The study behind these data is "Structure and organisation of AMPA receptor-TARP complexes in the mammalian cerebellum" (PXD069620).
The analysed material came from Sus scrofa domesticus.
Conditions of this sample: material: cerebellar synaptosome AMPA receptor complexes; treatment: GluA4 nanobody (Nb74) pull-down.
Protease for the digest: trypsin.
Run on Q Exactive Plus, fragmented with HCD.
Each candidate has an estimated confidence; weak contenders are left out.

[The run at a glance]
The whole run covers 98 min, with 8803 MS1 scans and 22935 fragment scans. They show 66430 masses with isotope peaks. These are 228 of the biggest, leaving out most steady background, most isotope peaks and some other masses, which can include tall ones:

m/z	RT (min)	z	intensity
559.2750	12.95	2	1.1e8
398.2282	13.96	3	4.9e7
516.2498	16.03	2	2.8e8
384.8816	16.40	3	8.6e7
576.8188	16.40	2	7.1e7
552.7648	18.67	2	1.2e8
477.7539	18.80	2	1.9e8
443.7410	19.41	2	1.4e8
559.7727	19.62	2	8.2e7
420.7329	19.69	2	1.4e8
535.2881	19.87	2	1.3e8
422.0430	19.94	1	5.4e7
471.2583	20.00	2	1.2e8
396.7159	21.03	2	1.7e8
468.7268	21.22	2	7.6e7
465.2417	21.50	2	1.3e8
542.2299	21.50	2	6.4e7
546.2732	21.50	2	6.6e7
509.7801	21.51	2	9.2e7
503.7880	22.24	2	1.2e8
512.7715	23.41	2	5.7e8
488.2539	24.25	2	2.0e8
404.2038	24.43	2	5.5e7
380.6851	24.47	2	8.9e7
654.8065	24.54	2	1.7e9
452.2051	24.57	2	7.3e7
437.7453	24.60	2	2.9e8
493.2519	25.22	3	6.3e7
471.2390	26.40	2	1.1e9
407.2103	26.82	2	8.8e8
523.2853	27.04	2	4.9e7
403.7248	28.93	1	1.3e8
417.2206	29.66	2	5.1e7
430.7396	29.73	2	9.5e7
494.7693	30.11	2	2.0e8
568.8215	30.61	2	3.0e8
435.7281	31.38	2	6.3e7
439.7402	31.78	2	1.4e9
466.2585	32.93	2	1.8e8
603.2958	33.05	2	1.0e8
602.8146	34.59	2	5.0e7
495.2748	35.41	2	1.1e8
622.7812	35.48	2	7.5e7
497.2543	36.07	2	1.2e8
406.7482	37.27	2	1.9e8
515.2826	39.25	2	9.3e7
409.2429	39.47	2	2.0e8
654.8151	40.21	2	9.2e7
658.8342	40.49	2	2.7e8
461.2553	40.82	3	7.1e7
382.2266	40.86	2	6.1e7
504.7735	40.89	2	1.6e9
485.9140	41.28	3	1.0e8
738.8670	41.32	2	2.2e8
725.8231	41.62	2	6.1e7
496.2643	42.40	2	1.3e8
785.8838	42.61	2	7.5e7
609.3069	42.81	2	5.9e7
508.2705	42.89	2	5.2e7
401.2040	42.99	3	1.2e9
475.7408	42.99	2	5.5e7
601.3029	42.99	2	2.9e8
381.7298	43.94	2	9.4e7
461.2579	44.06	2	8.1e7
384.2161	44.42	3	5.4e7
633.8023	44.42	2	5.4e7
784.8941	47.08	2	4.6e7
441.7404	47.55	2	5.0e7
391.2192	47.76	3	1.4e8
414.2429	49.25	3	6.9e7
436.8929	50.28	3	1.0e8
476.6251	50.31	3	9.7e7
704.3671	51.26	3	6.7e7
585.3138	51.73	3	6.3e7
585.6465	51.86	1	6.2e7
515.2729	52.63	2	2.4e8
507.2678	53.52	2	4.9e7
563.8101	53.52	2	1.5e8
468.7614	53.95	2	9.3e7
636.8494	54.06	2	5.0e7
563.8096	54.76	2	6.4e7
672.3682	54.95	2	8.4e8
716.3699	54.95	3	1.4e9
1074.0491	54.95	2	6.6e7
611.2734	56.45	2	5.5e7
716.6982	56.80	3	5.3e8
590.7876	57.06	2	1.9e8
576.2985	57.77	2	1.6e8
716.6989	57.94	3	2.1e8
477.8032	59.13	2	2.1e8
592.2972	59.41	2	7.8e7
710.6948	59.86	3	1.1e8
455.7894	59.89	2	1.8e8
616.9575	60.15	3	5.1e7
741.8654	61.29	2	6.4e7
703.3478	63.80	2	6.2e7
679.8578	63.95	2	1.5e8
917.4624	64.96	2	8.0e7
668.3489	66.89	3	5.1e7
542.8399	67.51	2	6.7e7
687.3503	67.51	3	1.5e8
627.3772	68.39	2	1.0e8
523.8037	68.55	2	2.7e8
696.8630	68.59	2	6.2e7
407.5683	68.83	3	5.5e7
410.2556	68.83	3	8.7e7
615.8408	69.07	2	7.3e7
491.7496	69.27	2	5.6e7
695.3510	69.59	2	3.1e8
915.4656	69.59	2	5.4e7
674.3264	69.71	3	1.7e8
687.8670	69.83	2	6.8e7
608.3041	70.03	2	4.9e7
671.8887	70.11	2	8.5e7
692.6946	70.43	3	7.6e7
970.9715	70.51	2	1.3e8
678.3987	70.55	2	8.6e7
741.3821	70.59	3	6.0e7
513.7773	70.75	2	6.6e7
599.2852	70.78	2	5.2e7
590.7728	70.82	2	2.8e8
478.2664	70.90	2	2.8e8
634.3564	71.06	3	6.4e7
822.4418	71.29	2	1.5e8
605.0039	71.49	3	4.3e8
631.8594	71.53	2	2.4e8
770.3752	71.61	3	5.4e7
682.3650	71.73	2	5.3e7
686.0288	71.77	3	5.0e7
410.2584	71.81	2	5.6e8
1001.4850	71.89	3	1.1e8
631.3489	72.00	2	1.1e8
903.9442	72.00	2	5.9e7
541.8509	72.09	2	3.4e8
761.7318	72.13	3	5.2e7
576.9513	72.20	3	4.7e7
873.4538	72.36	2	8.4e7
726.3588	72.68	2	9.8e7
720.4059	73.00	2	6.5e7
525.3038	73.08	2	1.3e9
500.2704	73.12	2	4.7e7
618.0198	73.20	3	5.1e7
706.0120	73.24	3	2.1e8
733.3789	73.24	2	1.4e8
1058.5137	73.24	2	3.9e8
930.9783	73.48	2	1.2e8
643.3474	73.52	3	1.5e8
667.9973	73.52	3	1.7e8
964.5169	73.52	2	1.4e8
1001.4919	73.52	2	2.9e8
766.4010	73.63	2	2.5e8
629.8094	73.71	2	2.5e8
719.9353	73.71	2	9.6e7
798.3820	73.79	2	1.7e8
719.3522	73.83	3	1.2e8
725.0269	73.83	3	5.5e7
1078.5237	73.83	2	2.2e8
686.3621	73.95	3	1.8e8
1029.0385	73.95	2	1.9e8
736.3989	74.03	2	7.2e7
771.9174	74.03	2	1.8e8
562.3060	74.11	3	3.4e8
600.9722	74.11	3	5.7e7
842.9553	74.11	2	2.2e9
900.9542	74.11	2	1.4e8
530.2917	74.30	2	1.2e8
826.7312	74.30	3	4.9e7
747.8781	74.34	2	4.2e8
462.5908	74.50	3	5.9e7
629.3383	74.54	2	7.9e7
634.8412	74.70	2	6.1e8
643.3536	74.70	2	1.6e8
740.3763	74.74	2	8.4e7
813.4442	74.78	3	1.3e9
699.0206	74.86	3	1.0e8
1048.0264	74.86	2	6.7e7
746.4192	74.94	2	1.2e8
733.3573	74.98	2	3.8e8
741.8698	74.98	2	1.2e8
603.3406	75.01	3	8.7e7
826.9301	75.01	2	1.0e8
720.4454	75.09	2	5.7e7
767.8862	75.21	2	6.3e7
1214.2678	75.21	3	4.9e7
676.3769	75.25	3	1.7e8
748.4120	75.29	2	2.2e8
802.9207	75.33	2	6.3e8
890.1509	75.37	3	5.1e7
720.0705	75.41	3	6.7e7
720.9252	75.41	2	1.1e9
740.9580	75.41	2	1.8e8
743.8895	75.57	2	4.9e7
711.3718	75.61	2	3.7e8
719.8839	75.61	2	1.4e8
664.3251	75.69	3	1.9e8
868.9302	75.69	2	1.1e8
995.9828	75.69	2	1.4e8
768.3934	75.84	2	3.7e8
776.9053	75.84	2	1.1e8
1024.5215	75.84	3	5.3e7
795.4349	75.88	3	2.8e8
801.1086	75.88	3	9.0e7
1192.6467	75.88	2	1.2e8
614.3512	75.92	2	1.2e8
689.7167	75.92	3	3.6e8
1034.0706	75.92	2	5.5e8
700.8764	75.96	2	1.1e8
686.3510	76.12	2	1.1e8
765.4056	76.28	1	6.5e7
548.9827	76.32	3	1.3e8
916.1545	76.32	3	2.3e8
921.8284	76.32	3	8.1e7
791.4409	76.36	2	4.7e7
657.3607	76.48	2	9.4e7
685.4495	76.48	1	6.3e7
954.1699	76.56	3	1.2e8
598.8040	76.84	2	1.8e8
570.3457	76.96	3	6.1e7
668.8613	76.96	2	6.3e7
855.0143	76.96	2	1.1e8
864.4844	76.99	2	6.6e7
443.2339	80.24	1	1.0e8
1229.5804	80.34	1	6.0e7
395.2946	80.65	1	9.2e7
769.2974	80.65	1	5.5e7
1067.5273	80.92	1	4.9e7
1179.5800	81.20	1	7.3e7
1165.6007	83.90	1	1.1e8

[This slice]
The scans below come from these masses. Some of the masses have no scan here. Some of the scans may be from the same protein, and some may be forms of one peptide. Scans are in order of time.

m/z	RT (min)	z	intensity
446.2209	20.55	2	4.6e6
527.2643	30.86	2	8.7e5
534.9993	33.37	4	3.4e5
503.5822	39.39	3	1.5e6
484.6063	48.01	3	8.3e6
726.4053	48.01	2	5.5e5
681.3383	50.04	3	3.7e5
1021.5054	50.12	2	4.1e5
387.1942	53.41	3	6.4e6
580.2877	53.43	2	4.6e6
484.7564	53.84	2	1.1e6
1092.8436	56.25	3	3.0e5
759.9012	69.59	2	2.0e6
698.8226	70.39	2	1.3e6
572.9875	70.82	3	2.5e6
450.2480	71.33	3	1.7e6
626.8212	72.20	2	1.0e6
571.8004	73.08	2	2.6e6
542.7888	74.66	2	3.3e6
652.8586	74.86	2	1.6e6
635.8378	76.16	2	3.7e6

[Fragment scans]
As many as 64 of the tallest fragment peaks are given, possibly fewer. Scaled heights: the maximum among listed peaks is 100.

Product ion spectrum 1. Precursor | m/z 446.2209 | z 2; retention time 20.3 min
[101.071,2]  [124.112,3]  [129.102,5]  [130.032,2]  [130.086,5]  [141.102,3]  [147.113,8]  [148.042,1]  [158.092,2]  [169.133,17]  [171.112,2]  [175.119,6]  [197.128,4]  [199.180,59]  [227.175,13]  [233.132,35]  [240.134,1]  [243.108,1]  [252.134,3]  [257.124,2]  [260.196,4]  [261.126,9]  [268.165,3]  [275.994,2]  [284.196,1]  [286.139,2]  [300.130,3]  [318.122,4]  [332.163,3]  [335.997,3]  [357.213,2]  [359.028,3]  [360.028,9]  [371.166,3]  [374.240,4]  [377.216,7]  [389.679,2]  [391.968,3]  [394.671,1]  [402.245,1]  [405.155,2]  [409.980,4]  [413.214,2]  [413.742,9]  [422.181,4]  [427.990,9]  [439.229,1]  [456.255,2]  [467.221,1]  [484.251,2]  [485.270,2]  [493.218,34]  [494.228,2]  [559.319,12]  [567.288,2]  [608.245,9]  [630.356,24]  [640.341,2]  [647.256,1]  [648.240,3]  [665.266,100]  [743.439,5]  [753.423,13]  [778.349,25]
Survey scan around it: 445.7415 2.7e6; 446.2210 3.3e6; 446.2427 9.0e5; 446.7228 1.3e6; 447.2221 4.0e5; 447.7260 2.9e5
Putative IDs: {"LLGDASC(+57.02)R": 0.99}
Source protein: G protein-coupled receptor 37 like 1 (GPR37L1, A0A8D0QLS6)
Annotated peaks: 175.12 -> y1, 422.18 -> y3, 493.22 -> y4, 608.25 -> y5, 665.27 -> y6, 778.35 -> y7, 389.68 -> y7 2+, 227.18 -> b2, 284.20 -> b3, 158.09 -> y1-NH3, 318.12 -> y2-NH3, 405.16 -> y3-NH3, 647.26 -> y6-H2O, 648.24 -> y6-NH3, 199.18 -> a2, 171.11 -> int(LG), 286.14 -> int(LGD)

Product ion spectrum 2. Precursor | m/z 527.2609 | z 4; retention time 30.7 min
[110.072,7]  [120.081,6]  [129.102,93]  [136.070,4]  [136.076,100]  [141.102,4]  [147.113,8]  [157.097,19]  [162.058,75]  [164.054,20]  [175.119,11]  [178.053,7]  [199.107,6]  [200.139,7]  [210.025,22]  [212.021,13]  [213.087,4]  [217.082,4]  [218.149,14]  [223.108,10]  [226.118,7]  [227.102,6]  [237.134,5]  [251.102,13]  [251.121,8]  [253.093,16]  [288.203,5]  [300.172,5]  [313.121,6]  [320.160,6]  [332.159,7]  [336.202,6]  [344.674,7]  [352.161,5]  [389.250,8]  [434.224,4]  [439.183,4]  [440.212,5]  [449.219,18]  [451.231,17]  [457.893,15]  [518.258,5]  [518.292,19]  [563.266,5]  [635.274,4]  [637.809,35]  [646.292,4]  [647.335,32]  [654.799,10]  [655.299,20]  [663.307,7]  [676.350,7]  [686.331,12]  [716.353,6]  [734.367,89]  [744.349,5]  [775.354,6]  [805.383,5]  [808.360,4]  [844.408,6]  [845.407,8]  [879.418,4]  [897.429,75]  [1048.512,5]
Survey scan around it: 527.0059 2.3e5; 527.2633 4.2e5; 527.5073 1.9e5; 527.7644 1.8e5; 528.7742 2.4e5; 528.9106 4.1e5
Putative IDs: {"VVHDPDAPPEDKELESEAK isolated at M+1": 0.90}
Source protein: Phosphatidate cytidylyltransferase (A0A8D0WUR0)
Annotated peaks: 147.11 -> y1, 218.15 -> y2, 434.22 -> y4, 563.27 -> y5, 676.35 -> y6, 1048.51 -> y9, 637.81 -> y11 2+, 686.33 -> y12 2+, 457.89 -> y12 3+, 336.20 -> b3, 451.23 -> b4, 226.12 -> b4 2+, 663.31 -> b6, 332.16 -> b6 2+, 129.10 -> y1-H2O, 200.14 -> y2-H2O, 110.07 -> imm. H

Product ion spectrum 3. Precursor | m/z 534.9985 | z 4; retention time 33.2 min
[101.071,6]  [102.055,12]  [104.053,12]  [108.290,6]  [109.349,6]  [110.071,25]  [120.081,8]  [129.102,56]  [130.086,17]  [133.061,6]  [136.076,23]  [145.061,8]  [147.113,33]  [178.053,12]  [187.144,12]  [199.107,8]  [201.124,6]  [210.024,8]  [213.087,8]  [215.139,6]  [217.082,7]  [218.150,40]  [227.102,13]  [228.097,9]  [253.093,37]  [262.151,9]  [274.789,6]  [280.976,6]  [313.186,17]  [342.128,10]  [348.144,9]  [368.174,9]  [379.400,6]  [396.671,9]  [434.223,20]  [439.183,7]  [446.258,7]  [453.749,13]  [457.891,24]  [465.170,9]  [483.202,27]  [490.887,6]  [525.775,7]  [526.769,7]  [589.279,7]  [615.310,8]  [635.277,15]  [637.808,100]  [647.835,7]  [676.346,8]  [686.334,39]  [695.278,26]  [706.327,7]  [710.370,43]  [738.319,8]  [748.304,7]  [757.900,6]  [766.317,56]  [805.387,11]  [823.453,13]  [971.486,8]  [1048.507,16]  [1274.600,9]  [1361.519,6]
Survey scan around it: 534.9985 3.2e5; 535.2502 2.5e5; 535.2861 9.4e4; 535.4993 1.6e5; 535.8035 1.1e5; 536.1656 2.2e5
Putative IDs: {"MVHDPDAPPEDKELESEAK": 0.99}
Source protein: a variant or close relative of Phosphatidate cytidylyltransferase (A0A8D0WUR0)
Annotated peaks: 147.11 -> y1, 218.15 -> y2, 434.22 -> y4, 676.35 -> y6, 805.39 -> y7, 1048.51 -> y9, 589.28 -> y10 2+, 1274.60 -> y11, 637.81 -> y11 2+, 686.33 -> y12 2+, 457.89 -> y12 3+, 368.17 -> b3, 483.20 -> b4, 695.28 -> b6, 348.14 -> b6 2+, 766.32 -> b7, 129.10 -> y1-H2O, 130.09 -> y1-NH3, 201.12 -> y2-NH3, 748.30 -> b7-H2O, 738.32 -> a7, 199.11 -> int(PE-CO), 213.09 -> int(DP), 217.08 -> int(ES), 227.10 -> int(PE), 253.09 -> int(HD), 342.13 -> int(PED), 439.18 -> int(PPED), 465.17 -> int(HDPD), 102.06 -> imm. E, 104.05 -> imm. M, 110.07 -> imm. H

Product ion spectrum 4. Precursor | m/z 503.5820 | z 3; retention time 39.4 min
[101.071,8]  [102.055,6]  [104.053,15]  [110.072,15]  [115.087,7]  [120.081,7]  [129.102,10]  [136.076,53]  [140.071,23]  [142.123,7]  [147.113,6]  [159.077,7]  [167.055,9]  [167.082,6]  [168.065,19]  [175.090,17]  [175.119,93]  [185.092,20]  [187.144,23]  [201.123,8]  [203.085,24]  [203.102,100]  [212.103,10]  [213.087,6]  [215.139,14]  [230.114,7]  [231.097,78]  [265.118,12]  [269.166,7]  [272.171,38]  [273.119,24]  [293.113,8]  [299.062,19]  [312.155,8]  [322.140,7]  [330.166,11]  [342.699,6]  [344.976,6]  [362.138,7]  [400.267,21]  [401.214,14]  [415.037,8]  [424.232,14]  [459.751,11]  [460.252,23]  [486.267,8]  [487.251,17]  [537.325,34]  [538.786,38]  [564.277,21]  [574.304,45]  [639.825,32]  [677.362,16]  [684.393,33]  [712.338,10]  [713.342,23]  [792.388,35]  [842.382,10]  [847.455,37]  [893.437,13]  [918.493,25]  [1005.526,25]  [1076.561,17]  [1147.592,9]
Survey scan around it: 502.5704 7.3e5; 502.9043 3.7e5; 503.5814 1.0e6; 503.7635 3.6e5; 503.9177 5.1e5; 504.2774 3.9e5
Putative IDs: {"TEMAASAYFHKPR": 0.99}
Source protein: G protein-coupled receptor 37 like 1 (GPR37L1, A0A8D0QLS6)
Annotated peaks: 175.12 -> y1, 272.17 -> y2, 400.27 -> y3, 537.33 -> y4, 269.17 -> y4 2+, 684.39 -> y5, 342.70 -> y5 2+, 847.46 -> y6, 424.23 -> y6 2+, 918.49 -> y7, 459.75 -> y7 2+, 1005.53 -> y8, 1076.56 -> y9, 538.79 -> y9 2+, 1147.59 -> y10, 574.30 -> y10 2+, 639.83 -> y11 2+, 231.10 -> b2, 362.14 -> b3, 213.09 -> b2-H2O, 203.10 -> a2, 159.08 -> int(AS), 175.09 -> int(MA-CO), 203.09 -> int(MA), 212.10 -> int(AAS-H2O), 230.11 -> int(AAS), 322.14 -> int(SAY), 102.06 -> imm. E, 104.05 -> imm. M, 110.07 -> imm. H, 120.08 -> imm. F, 136.08 -> imm. Y

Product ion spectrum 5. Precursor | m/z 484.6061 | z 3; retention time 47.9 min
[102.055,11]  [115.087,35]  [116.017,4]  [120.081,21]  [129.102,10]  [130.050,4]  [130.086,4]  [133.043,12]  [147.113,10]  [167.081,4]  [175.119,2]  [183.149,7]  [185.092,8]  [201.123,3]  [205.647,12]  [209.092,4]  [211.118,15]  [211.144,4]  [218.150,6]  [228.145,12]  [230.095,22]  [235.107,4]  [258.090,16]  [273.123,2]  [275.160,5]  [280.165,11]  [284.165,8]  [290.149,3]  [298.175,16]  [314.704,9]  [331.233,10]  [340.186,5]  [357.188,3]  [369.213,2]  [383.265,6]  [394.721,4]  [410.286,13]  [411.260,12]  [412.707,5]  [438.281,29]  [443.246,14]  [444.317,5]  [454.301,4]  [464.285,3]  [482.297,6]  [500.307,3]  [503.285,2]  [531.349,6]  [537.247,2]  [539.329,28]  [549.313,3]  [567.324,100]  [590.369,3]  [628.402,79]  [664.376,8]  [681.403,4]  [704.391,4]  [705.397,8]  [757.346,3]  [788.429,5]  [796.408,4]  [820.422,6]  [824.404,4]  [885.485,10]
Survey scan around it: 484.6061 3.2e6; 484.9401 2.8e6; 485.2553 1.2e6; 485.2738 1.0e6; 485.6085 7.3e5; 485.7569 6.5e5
Putative IDs: {"ARPIEPC(+57.02)PSILAK": 0.99}
Source protein: G protein-coupled receptor 37 like 1 (GPR37L1, A0A8D0QLS6)
Annotated peaks: 147.11 -> y1, 218.15 -> y2, 331.23 -> y3, 444.32 -> y4, 531.35 -> y5, 628.40 -> y6, 314.70 -> y6 2+, 788.43 -> y7, 394.72 -> y7 2+, 885.49 -> y8, 443.25 -> y8 2+, 228.15 -> b2, 438.28 -> b4, 567.32 -> b5, 284.17 -> b5 2+, 664.38 -> b6, 824.40 -> b7, 412.71 -> b7 2+, 129.10 -> y1-H2O, 130.09 -> y1-NH3, 201.12 -> y2-NH3, 211.12 -> b2-NH3, 549.31 -> b5-H2O, 275.16 -> b5-H2O 2+, 410.29 -> a4, 539.33 -> a5, 796.41 -> a7, 167.08 -> int(PS-H2O), 183.15 -> int(PI-CO), 185.09 -> int(PS), 211.14 -> int(PI), 230.10 -> int(PC(+57.02)-CO), 258.09 -> int(PC(+57.02)), 280.17 -> int(PSI-H2O), 298.18 -> int(PSI), 340.19 -> int(PIE), 411.26 -> int(PSIL), 482.30 -> int(PSILA), 102.06 -> imm. E, 133.04 -> imm. C(cam)

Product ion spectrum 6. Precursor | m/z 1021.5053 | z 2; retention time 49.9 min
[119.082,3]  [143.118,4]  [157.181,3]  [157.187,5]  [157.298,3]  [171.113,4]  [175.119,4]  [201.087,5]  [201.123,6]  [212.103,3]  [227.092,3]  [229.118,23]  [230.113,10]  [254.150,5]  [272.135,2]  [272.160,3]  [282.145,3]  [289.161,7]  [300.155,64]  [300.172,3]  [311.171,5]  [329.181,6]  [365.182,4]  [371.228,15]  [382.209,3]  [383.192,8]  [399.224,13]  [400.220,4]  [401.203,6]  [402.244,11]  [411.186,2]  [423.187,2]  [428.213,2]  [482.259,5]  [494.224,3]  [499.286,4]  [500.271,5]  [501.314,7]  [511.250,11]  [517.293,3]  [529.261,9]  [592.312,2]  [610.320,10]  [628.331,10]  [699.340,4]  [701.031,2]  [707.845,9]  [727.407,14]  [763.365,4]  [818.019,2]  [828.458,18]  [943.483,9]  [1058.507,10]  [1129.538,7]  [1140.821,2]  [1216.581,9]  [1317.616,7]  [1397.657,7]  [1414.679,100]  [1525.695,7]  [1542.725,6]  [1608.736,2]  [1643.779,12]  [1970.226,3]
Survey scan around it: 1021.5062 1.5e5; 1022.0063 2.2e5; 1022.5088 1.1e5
Putative IDs: {"VEAVTQPTSADDTPEVLNR": 0.99}
Source protein: Phosphatidate cytidylyltransferase (A0A8D0WUR0)
Annotated peaks: 175.12 -> y1, 289.16 -> y2, 402.24 -> y3, 501.31 -> y4, 727.41 -> y6, 828.46 -> y7, 943.48 -> y8, 1058.51 -> y9, 1129.54 -> y10, 1216.58 -> y11, 1317.62 -> y12, 1414.68 -> y13, 707.85 -> y13 2+, 1542.73 -> y14, 1643.78 -> y15, 229.12 -> b2, 300.16 -> b3, 399.22 -> b4, 500.27 -> b5, 628.33 -> b6, 272.14 -> y2-NH3, 1397.66 -> y13-NH3, 1525.70 -> y14-NH3, 763.37 -> y14-NH3 2+, 282.15 -> b3-H2O, 482.26 -> b5-H2O, 610.32 -> b6-H2O, 201.12 -> a2, 272.16 -> a3, 371.23 -> a4, 143.12 -> int(AV-CO), 171.11 -> int(AV), 201.09 -> int(EA), 212.10 -> int(TQ-H2O), 230.11 -> int(TQ), 311.17 -> int(VTQ-H2O), 329.18 -> int(VTQ), 400.22 -> int(AVTQ), 401.20 -> int(EAVT), 428.21 -> int(TQPT)

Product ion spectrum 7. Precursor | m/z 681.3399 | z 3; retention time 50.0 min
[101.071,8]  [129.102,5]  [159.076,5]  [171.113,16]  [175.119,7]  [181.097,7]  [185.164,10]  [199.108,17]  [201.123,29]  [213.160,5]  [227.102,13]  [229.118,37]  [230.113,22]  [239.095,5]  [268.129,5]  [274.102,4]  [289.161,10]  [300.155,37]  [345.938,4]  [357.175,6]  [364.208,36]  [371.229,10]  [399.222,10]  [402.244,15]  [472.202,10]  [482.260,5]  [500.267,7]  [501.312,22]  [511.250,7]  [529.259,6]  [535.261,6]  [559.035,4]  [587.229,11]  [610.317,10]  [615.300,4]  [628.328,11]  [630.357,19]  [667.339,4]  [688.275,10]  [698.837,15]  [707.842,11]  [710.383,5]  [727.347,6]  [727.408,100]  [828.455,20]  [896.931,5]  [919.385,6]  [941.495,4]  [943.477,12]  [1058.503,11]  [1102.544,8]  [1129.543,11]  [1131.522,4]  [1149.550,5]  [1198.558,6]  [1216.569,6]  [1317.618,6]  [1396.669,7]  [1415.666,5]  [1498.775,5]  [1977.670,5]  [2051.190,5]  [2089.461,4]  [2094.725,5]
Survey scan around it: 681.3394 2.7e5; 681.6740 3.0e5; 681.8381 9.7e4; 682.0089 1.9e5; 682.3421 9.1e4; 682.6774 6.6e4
The same neutral mass as scan 6, in a different charge state and at about the same time. Shared peaks include scan 6's y6, y7, y8, y9, y10, y11, y12 and y13 2+.
Putative IDs: {"VEAVTQPTSADDTPEVLNR": 0.99}
Source protein: Phosphatidate cytidylyltransferase (A0A8D0WUR0)
Annotated peaks: 175.12 -> y1, 289.16 -> y2, 402.24 -> y3, 501.31 -> y4, 630.36 -> y5, 727.41 -> y6, 364.21 -> y6 2+, 828.46 -> y7, 943.48 -> y8, 1058.50 -> y9, 1129.54 -> y10, 1216.57 -> y11, 1317.62 -> y12, 707.84 -> y13 2+, 229.12 -> b2, 300.16 -> b3, 399.22 -> b4, 500.27 -> b5, 628.33 -> b6, 710.38 -> y6-NH3, 1198.56 -> y11-H2O, 1396.67 -> y13-H2O, 698.84 -> y13-H2O 2+, 482.26 -> b5-H2O, 610.32 -> b6-H2O, 201.12 -> a2, 371.23 -> a4, 159.08 -> int(SA), 171.11 -> int(AV), 181.10 -> int(PT-H2O), 185.16 -> int(VL-CO), 199.11 -> int(PT), 213.16 -> int(VL), 227.10 -> int(PE), 230.11 -> int(TQ), 274.10 -> int(SAD), 357.18 -> int(PTSA), 472.20 -> int(PTSAD), 587.23 -> int(PTSADD), 101.07 -> imm. Q

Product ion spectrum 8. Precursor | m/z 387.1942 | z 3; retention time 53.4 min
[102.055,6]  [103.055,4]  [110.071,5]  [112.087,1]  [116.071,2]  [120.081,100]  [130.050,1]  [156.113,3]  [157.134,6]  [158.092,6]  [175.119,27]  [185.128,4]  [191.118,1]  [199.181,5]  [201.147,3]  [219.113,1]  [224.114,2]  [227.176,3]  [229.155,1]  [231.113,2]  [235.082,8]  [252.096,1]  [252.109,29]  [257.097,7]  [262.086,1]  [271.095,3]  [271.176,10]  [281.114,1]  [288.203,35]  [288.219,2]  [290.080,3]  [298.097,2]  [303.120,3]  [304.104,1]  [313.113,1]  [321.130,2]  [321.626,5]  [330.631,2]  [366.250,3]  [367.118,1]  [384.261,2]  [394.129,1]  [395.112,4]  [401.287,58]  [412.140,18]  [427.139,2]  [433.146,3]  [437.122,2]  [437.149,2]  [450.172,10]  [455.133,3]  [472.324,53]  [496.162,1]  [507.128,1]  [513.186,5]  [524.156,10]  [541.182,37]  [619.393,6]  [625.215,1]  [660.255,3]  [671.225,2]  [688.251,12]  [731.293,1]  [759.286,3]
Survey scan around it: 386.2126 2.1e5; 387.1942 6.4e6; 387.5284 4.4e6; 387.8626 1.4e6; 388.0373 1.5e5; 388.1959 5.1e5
Putative IDs: {"NHC(+57.02)EFALLR": 0.99}
Source protein: Neuronal-specific septin-3 (SEPTIN3, A0A5G2QCJ0)
Annotated peaks: 175.12 -> y1, 288.20 -> y2, 401.29 -> y3, 201.15 -> y3 2+, 472.32 -> y4, 619.39 -> y5, 252.11 -> b2, 412.14 -> b3, 541.18 -> b4, 271.10 -> b4 2+, 688.25 -> b5, 759.29 -> b6, 158.09 -> y1-NH3, 271.18 -> y2-NH3, 384.26 -> y3-NH3, 235.08 -> b2-NH3, 394.13 -> b3-H2O, 395.11 -> b3-NH3, 524.16 -> b4-NH3, 671.23 -> b5-NH3, 224.11 -> a2, 513.19 -> a4, 660.26 -> a5, 731.29 -> a6, 157.13 -> int(AL-CO), 185.13 -> int(AL), 191.12 -> int(FA-CO), 199.18 -> int(LL-CO), 219.11 -> int(FA), 227.18 -> int(LL), 262.09 -> int(C(+57.02)E-CO), 290.08 -> int(C(+57.02)E), 298.10 -> int(HC(+57.02)), 427.14 -> int(HC(+57.02)E), 437.15 -> int(C(+57.02)EF), 102.06 -> imm. E, 110.07 -> imm. H, 112.09 -> imm. R-NH3, 120.08 -> imm. F

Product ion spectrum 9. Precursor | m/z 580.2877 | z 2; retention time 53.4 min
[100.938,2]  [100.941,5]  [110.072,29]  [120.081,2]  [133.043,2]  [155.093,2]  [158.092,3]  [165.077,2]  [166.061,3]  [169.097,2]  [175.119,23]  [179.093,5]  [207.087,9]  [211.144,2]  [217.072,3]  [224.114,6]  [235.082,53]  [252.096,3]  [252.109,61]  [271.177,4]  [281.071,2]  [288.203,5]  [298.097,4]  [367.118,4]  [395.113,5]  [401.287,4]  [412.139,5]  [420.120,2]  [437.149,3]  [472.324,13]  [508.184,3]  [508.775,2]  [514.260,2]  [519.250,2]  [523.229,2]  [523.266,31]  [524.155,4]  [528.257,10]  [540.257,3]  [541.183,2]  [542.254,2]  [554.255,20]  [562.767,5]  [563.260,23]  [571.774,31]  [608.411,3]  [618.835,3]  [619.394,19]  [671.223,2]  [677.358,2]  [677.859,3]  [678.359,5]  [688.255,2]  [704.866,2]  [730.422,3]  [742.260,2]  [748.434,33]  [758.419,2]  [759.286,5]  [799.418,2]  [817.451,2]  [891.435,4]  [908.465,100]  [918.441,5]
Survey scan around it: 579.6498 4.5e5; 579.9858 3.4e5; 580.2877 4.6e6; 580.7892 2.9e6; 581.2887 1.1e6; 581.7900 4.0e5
The same neutral mass as scan 8, at another charge and at about the same time. The peaks in common include that scan's b4, b5, b6, y1, y2, y3, y4 and y5.
Putative IDs: {"NHC(+57.02)EFALLR": 0.99}
Source protein: Neuronal-specific septin-3 (SEPTIN3, A0A5G2QCJ0)
Annotated peaks: 175.12 -> y1, 288.20 -> y2, 401.29 -> y3, 472.32 -> y4, 619.39 -> y5, 748.43 -> y6, 908.47 -> y7, 523.27 -> y8 2+, 252.11 -> b2, 412.14 -> b3, 541.18 -> b4, 688.26 -> b5, 759.29 -> b6, 158.09 -> y1-NH3, 271.18 -> y2-NH3, 730.42 -> y6-H2O, 891.44 -> y7-NH3, 514.26 -> y8-H2O 2+, 235.08 -> b2-NH3, 395.11 -> b3-NH3, 524.16 -> b4-NH3, 671.22 -> b5-NH3, 742.26 -> b6-NH3, 224.11 -> a2, 571.77 -> prec-NH3 2+, 298.10 -> int(HC(+57.02)), 437.15 -> int(C(+57.02)EF), 508.18 -> int(C(+57.02)EFA), 110.07 -> imm. H, 120.08 -> imm. F, 133.04 -> imm. C(cam)

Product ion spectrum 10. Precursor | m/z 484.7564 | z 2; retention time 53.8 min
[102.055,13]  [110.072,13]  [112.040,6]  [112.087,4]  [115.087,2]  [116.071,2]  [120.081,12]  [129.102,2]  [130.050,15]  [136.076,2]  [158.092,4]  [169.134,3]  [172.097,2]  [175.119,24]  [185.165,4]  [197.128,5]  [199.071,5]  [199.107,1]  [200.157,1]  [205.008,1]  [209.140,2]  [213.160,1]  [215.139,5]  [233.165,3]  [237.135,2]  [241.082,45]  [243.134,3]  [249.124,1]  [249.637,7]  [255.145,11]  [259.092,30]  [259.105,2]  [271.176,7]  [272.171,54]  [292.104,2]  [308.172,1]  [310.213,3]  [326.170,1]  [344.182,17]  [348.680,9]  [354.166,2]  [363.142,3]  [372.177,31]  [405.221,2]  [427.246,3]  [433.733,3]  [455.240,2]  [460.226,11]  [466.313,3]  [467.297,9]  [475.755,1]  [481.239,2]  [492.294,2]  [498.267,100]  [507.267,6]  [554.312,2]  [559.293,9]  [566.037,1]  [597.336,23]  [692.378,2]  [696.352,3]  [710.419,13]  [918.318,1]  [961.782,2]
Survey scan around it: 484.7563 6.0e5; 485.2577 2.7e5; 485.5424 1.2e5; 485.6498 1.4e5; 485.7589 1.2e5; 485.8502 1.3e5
Putative IDs: {"(+42.01)-SELVPEPR": 0.99}
Source protein: Neuronal-specific septin-3 (SEPTIN3, A0A5G2QCJ0)
Annotated peaks: 175.12 -> y1, 272.17 -> y2, 498.27 -> y4, 249.64 -> y4 2+, 597.34 -> y5, 710.42 -> y6, 130.05 -> b1, 259.09 -> b2, 372.18 -> b3, 158.09 -> y1-NH3, 255.15 -> y2-NH3, 481.24 -> y4-NH3, 241.08 -> b2-H2O, 354.17 -> b3-H2O, 102.06 -> a1, 344.18 -> a3, 475.76 -> prec-H2O 2+, 169.13 -> int(VP-CO), 185.17 -> int(LV-CO), 197.13 -> int(VP), 213.16 -> int(LV), 215.14 -> int(EL-CO), 243.13 -> int(EL), 310.21 -> int(LVP), 326.17 -> int(VPE), 112.09 -> imm. R-NH3

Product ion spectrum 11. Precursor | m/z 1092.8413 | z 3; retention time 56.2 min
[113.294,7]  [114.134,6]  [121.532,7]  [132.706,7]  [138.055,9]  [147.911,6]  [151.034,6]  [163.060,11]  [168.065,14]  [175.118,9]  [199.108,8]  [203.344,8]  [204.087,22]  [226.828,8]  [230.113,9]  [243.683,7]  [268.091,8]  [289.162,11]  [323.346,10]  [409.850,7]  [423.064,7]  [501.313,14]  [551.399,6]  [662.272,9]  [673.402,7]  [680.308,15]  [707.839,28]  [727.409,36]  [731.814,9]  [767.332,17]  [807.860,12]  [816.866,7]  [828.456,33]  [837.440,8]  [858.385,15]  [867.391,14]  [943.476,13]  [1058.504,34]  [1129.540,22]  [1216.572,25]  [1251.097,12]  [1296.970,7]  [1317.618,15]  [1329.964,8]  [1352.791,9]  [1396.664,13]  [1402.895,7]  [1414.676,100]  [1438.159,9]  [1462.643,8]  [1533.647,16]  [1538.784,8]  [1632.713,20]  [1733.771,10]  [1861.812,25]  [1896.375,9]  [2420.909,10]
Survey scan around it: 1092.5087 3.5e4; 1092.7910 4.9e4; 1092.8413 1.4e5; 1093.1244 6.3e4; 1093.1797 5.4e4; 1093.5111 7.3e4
Putative IDs: {"VDGETASDSESRVEAVTQPTSADDTPEVLNR isolated at M+1": 0.99}
Source protein: Phosphatidate cytidylyltransferase (A0A8D0WUR0)
Annotated peaks: 175.12 -> y1, 289.16 -> y2, 501.31 -> y4, 727.41 -> y6, 828.46 -> y7, 943.48 -> y8, 1058.50 -> y9, 1129.54 -> y10, 1216.57 -> y11, 1317.62 -> y12, 1414.68 -> y13, 707.84 -> y13 2+, 1251.10 -> y23 2+, 1438.16 -> y27 2+, 1462.64 -> b14, 731.81 -> b14 2+, 1533.65 -> b15, 767.33 -> b15 2+, 1632.71 -> b16, 816.87 -> b16 2+, 1733.77 -> b17, 867.39 -> b17 2+, 1861.81 -> b18, 1396.66 -> y13-H2O, 807.86 -> b16-H2O 2+, 858.39 -> b17-H2O 2+, 199.11 -> int(PT), 230.11 -> int(TQ)

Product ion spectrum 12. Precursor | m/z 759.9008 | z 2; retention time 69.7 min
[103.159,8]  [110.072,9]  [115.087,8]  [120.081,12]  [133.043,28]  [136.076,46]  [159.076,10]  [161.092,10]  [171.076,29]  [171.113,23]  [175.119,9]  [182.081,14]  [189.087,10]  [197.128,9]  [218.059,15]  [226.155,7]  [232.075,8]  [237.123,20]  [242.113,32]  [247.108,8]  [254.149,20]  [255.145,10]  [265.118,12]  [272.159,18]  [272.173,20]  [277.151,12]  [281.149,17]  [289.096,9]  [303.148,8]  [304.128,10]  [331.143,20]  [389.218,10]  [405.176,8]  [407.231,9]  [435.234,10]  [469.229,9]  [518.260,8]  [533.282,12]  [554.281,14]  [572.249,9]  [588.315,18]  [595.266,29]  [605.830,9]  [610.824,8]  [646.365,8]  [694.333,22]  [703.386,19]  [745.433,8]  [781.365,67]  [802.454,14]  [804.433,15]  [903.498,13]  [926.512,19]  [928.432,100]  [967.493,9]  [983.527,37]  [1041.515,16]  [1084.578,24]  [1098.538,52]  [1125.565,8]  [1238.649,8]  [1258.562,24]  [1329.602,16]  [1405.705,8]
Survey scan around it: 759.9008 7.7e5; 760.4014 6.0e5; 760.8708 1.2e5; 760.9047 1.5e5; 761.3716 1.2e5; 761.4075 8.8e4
Putative IDs: {"IGTYTGPLQHGIVY": 0.99}
Source protein: Cytosolic purine 5'-nucleotidase (NT5C2, A0A4X1TSX3)
Annotated peaks: 182.08 -> y1, 281.15 -> y2, 588.32 -> y5, 926.51 -> y8, 983.53 -> y9, 1084.58 -> y10, 1405.71 -> y13, 171.11 -> b2, 272.16 -> b3, 1125.57 -> b11, 1238.65 -> b12, 254.15 -> b3-H2O, 518.26 -> b5-H2O, 554.28 -> b11-H2O 2+, 610.82 -> b12-H2O 2+, 533.28 -> int(PLQHG), 646.37 -> int(PLQHGI), 110.07 -> imm. H, 136.08 -> imm. Y

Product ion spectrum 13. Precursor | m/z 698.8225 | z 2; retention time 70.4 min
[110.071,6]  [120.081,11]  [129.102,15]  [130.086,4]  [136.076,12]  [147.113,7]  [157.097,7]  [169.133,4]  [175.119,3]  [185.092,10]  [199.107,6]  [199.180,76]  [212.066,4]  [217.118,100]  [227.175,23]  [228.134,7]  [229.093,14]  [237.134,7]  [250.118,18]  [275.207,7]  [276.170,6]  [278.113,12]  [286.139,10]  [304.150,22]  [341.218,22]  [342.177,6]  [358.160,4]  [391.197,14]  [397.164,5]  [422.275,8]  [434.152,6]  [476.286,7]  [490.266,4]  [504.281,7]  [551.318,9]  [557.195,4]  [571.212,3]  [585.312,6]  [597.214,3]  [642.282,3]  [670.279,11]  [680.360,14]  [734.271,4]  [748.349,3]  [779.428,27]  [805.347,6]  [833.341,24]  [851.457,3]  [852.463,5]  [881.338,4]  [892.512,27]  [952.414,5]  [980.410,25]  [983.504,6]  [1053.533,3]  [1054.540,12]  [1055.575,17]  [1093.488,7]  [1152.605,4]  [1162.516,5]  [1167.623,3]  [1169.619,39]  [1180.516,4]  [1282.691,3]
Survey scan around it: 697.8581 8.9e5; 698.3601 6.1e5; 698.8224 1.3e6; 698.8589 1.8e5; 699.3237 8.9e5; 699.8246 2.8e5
Putative IDs: {"VHC(+57.02)C(+57.02)LYFISPT": 0.99}
Source protein: Neuronal-specific septin-3 (SEPTIN3, A0A5G2QCJ0)
Annotated peaks: 217.12 -> y2, 304.15 -> y3, 237.13 -> b2, 397.16 -> b3, 557.20 -> b4, 670.28 -> b5, 833.34 -> b6, 980.41 -> b7, 1093.49 -> b8, 1180.52 -> b9, 199.11 -> y2-H2O, 286.14 -> y3-H2O, 1162.52 -> b9-H2O, 642.28 -> a5, 805.35 -> a6, 952.41 -> a7, 434.15 -> int(C(+57.02)C(+57.02)L), 571.21 -> int(HC(+57.02)C(+57.02)L), 597.21 -> int(C(+57.02)C(+57.02)LY), 110.07 -> imm. H, 120.08 -> imm. F, 136.08 -> imm. Y

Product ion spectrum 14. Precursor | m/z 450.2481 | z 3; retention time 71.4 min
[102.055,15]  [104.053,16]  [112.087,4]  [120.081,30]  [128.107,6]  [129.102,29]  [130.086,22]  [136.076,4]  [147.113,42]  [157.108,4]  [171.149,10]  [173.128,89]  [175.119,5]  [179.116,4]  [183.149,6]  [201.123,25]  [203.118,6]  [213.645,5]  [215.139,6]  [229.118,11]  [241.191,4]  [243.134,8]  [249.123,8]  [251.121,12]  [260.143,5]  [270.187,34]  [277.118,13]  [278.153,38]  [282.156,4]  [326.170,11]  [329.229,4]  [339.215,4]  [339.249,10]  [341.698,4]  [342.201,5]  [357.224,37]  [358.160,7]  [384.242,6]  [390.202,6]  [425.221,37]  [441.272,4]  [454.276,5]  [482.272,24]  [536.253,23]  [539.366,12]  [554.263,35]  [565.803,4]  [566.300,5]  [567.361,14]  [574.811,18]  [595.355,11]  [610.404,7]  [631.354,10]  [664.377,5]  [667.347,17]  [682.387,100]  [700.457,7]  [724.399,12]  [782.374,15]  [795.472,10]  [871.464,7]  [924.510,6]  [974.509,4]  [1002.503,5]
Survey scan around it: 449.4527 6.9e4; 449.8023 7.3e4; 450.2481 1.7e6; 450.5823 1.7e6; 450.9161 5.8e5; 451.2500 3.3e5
Putative IDs: {"SLRPLDLEFMK": 0.99}
Source protein: Neuronal-specific septin-3 (SEPTIN3, A0A5G2QCJ0)
Annotated peaks: 147.11 -> y1, 278.15 -> y2, 425.22 -> y3, 554.26 -> y4, 667.35 -> y5, 782.37 -> y6, 574.81 -> y9 2+, 631.35 -> y10 2+, 201.12 -> b2, 357.22 -> b3, 179.12 -> b3 2+, 454.28 -> b4, 567.36 -> b5, 682.39 -> b6, 341.70 -> b6 2+, 795.47 -> b7, 924.51 -> b8, 129.10 -> y1-H2O, 130.09 -> y1-NH3, 260.14 -> y2-H2O, 536.25 -> y4-H2O, 974.51 -> y8-H2O, 565.80 -> y9-H2O 2+, 566.30 -> y9-NH3 2+, 339.22 -> b3-H2O, 664.38 -> b6-H2O, 173.13 -> a2, 329.23 -> a3, 539.37 -> a5, 215.14 -> int(LE-CO), 229.12 -> int(LD), 243.13 -> int(LE), 249.12 -> int(EF-CO), 277.12 -> int(EF), 326.17 -> int(PLD), 342.20 -> int(LDL), 358.16 -> int(DLE), 390.20 -> int(LEF), 482.27 -> int(RPLD), 102.06 -> imm. E, 104.05 -> imm. M, 112.09 -> imm. R-NH3, 120.08 -> imm. F

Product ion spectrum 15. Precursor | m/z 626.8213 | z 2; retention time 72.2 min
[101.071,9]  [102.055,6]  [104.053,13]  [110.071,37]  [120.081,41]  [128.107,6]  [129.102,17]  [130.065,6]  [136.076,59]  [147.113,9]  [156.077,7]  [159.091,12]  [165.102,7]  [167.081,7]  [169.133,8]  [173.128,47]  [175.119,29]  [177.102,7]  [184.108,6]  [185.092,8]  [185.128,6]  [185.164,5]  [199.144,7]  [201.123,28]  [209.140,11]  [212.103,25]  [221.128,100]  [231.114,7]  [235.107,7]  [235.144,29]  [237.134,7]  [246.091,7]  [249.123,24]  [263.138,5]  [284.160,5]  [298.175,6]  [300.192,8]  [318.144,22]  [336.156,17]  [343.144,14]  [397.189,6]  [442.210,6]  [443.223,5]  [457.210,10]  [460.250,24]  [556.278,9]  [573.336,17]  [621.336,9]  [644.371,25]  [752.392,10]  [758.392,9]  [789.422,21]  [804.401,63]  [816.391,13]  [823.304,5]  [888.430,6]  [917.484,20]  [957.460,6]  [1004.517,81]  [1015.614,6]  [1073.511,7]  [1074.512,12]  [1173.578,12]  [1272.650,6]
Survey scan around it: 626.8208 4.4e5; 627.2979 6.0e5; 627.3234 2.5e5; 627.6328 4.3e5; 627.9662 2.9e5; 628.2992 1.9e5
Putative IDs: {"TFSLC(+57.02)ALGIDR": 0.99}
Source protein: G protein-coupled receptor 37 like 1 (GPR37L1, A0A8D0QLS6)
Annotated peaks: 175.12 -> y1, 460.25 -> y4, 573.34 -> y5, 644.37 -> y6, 804.40 -> y7, 917.48 -> y8, 1004.52 -> y9, 249.12 -> b2, 336.16 -> b3, 443.22 -> y4-NH3, 231.11 -> b2-H2O, 318.14 -> b3-H2O, 221.13 -> a2, 173.13 -> int(SL-CO), 185.13 -> int(AL), 201.12 -> int(SL), 235.11 -> int(FS), 120.08 -> imm. F

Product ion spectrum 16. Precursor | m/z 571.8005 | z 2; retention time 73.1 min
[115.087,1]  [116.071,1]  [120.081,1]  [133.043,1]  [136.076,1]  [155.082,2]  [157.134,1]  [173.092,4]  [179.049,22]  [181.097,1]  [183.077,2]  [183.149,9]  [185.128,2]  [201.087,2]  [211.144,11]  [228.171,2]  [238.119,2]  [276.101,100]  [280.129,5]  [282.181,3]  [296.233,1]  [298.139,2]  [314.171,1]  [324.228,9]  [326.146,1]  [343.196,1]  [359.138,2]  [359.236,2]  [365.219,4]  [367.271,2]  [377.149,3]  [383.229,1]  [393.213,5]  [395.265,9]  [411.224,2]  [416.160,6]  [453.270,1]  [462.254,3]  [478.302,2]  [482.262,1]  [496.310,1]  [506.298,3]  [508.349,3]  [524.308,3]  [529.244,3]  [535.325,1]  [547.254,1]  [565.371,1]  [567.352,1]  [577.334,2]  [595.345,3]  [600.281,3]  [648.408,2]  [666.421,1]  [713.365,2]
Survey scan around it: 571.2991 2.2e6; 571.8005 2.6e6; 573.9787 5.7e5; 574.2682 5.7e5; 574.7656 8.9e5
Putative IDs: {"EAPLLALGTPC(+57.02) isolated at M+1": 0.99}
Source protein: G protein-coupled receptor 37 like 1 (GPR37L1, A0A8D0QLS6)
Annotated peaks: 179.05 -> y1, 276.10 -> y2, 377.15 -> y3, 547.25 -> y5, 201.09 -> b2, 298.14 -> b3, 411.22 -> b4, 524.31 -> b5, 595.35 -> b6, 359.14 -> y3-H2O, 416.16 -> y4-H2O, 529.24 -> y5-H2O, 600.28 -> y6-H2O, 713.37 -> y7-H2O, 183.08 -> b2-H2O, 280.13 -> b3-H2O, 393.21 -> b4-H2O, 506.30 -> b5-H2O, 577.33 -> b6-H2O, 173.09 -> a2, 383.23 -> a4, 496.31 -> a5, 567.35 -> a6, 157.13 -> int(LA-CO), 183.15 -> int(PL-CO), 185.13 -> int(LA), 211.14 -> int(PL), 282.18 -> int(APL), 324.23 -> int(PLL), 343.20 -> int(ALGT), 395.27 -> int(APLL), 508.35 -> int(PLLAL), 565.37 -> int(PLLALG), 133.04 -> imm. C(cam)

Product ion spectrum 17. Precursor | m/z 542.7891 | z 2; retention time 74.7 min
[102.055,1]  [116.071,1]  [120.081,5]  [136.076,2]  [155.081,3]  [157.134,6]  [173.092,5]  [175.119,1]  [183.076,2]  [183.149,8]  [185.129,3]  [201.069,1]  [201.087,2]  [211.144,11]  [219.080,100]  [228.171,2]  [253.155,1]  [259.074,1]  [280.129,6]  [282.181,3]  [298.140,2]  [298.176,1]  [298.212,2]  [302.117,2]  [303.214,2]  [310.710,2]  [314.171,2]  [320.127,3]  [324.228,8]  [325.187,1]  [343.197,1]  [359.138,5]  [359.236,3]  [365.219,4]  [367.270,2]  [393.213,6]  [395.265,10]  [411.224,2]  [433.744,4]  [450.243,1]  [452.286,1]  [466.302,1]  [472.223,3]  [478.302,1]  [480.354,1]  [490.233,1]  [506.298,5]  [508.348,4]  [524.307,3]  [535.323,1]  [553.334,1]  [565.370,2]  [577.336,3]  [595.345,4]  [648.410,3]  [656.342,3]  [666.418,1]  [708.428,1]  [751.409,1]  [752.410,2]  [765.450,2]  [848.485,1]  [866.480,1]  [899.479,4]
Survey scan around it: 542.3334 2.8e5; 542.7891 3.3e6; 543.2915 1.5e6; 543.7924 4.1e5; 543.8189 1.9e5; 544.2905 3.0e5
Putative IDs: {"EAPLLALGTPC": 0.99}
Source protein: G protein-coupled receptor 37 like 1 (GPR37L1, A0A8D0QLS6)
Annotated peaks: 219.08 -> y2, 320.13 -> y3, 490.23 -> y5, 201.09 -> b2, 298.14 -> b3, 411.22 -> b4, 524.31 -> b5, 595.35 -> b6, 708.43 -> b7, 765.45 -> b8, 201.07 -> y2-H2O, 302.12 -> y3-H2O, 359.14 -> y4-H2O, 472.22 -> y5-H2O, 656.34 -> y7-H2O, 866.48 -> y9-H2O, 183.08 -> b2-H2O, 280.13 -> b3-H2O, 393.21 -> b4-H2O, 506.30 -> b5-H2O, 577.34 -> b6-H2O, 848.49 -> b9-H2O, 102.06 -> a1, 173.09 -> a2, 157.13 -> int(LA-CO), 183.15 -> int(PL-CO), 185.13 -> int(LA), 211.14 -> int(PL), 282.18 -> int(APL), 298.21 -> int(LLA), 324.23 -> int(PLL), 343.20 -> int(ALGT), 395.27 -> int(APLL), 508.35 -> int(PLLAL), 565.37 -> int(PLLALG)

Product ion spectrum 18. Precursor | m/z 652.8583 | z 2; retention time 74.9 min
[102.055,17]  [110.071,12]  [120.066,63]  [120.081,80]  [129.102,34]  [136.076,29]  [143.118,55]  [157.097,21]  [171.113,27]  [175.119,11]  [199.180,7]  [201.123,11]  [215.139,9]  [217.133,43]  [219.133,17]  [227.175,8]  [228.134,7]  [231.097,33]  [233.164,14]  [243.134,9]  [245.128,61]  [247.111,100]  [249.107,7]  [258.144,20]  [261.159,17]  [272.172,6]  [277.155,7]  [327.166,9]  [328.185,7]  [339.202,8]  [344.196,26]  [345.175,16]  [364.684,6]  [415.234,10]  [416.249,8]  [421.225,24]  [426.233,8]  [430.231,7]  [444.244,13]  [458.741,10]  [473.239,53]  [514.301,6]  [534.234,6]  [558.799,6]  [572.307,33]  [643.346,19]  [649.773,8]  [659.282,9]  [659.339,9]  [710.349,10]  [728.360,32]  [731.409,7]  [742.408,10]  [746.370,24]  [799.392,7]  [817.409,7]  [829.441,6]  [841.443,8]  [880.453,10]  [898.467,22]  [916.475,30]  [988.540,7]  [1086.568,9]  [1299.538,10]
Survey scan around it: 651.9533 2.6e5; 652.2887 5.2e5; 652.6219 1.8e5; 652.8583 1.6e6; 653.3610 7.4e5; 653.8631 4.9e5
Putative IDs: {"AVPFVEVSSLGVT": 0.99}
Source protein: G protein-coupled receptor 37 like 1 (GPR37L1, A0A8D0QLS6)
Annotated peaks: 120.07 -> y1, 219.13 -> y2, 171.11 -> b2, 415.23 -> b4, 514.30 -> b5, 643.35 -> b6, 742.41 -> b7, 829.44 -> b8, 916.48 -> b9, 1086.57 -> b11, 102.06 -> y1-H2O, 201.12 -> y2-H2O, 258.14 -> y3-H2O, 898.47 -> b9-H2O, 143.12 -> a2, 328.19 -> int(VEV), 344.20 -> int(VPF), 345.18 -> int(SSLG), 473.24 -> int(PFVE), 572.31 -> int(PFVEV), 659.34 -> int(PFVEVS), 120.08 -> imm. F

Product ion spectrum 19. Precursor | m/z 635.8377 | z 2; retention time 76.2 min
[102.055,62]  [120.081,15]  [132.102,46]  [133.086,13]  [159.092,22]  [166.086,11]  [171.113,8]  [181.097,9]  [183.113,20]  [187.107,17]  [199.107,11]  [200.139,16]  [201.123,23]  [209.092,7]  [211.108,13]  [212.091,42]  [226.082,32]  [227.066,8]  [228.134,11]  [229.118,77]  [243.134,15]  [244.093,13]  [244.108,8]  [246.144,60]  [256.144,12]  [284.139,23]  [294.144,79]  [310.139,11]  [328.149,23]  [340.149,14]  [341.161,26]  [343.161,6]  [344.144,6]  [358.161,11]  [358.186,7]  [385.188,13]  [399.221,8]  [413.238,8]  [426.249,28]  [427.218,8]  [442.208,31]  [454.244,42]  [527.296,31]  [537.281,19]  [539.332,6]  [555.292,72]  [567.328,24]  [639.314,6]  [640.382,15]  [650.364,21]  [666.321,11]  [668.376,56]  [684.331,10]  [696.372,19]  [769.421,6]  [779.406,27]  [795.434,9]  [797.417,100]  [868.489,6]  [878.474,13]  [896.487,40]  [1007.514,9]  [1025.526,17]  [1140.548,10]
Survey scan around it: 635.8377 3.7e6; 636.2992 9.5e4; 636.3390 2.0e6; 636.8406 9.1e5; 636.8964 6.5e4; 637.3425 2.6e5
Putative IDs: {"TPWGIIEVENL": 0.99}
Source protein: Neuronal-specific septin-3 (SEPTIN3, A0A5G2QCJ0)
Annotated peaks: 132.10 -> y1, 246.14 -> y2, 199.11 -> b2, 385.19 -> b3, 442.21 -> b4, 555.29 -> b5, 668.38 -> b6, 797.42 -> b7, 896.49 -> b8, 1025.53 -> b9, 228.13 -> y2-H2O, 229.12 -> y2-NH3, 358.16 -> y3-NH3, 181.10 -> b2-H2O, 537.28 -> b5-H2O, 650.36 -> b6-H2O, 779.41 -> b7-H2O, 878.47 -> b8-H2O, 1007.51 -> b9-H2O, 171.11 -> a2, 527.30 -> a5, 640.38 -> a6, 769.42 -> a7, 868.49 -> a8, 226.08 -> int(EN-H2O), 243.13 -> int(IE), 244.09 -> int(EN), 244.11 -> int(WG), 256.14 -> int(PW-CO), 284.14 -> int(PW), 341.16 -> int(PWG), 343.16 -> int(VEN), 413.24 -> int(GIIE), 454.24 -> int(PWGI), 567.33 -> int(PWGII), 696.37 -> int(PWGIIE), 102.06 -> imm. E, 159.09 -> imm. W

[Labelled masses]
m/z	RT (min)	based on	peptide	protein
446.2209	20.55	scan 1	LLGDASC(+57.02)R	GPR37L1
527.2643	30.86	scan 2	VVHDPDAPPEDKELESEAK isolated at M+1	Phosphatidate cytidylyltransferase (A0A8D0WUR0)
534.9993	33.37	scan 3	MVHDPDAPPEDKELESEAK	a variant or close relative of Phosphatidate cytidylyltransferase (A0A8D0WUR0)
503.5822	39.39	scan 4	TEMAASAYFHKPR	GPR37L1
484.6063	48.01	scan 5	ARPIEPC(+57.02)PSILAK	GPR37L1
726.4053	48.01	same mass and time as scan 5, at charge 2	ARPIEPC(+57.02)PSILAK	GPR37L1
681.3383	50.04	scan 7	VEAVTQPTSADDTPEVLNR	Phosphatidate cytidylyltransferase (A0A8D0WUR0)
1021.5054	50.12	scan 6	VEAVTQPTSADDTPEVLNR	Phosphatidate cytidylyltransferase (A0A8D0WUR0)
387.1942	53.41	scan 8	NHC(+57.02)EFALLR	SEPTIN3
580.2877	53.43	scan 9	NHC(+57.02)EFALLR	SEPTIN3
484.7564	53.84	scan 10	(+42.01)-SELVPEPR	SEPTIN3
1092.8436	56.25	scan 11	VDGETASDSESRVEAVTQPTSADDTPEVLNR isolated at M+1	Phosphatidate cytidylyltransferase (A0A8D0WUR0)
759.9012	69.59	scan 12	IGTYTGPLQHGIVY	NT5C2
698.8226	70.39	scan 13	VHC(+57.02)C(+57.02)LYFISPT	SEPTIN3
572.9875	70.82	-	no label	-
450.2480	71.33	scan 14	SLRPLDLEFMK	SEPTIN3
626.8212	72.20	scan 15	TFSLC(+57.02)ALGIDR	GPR37L1
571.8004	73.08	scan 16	EAPLLALGTPC(+57.02) isolated at M+1	GPR37L1
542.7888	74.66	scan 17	EAPLLALGTPC	GPR37L1
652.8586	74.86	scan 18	AVPFVEVSSLGVT	GPR37L1
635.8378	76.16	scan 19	TPWGIIEVENL	SEPTIN3

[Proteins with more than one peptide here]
- Scans 1, 4, 5, 15, 16, 17 and 18: 6 peptides of G protein-coupled receptor 37 like 1 (GPR37L1, A0A8D0QLS6). These scans cover residues 181-212, 223-235 and 436-459 of its 459 residues.
- Scans 2, 3, 6, 7 and 11: 4 peptides of Phosphatidate cytidylyltransferase (A0A8D0WUR0) or of its close relatives.
- Scans 8, 9, 10, 13, 14 and 19: 5 peptides of Neuronal-specific septin-3 (SEPTIN3, A0A5G2QCJ0). These scans cover residues 466-473, 622-632, 635-645 and 733-752 of its 809 residues.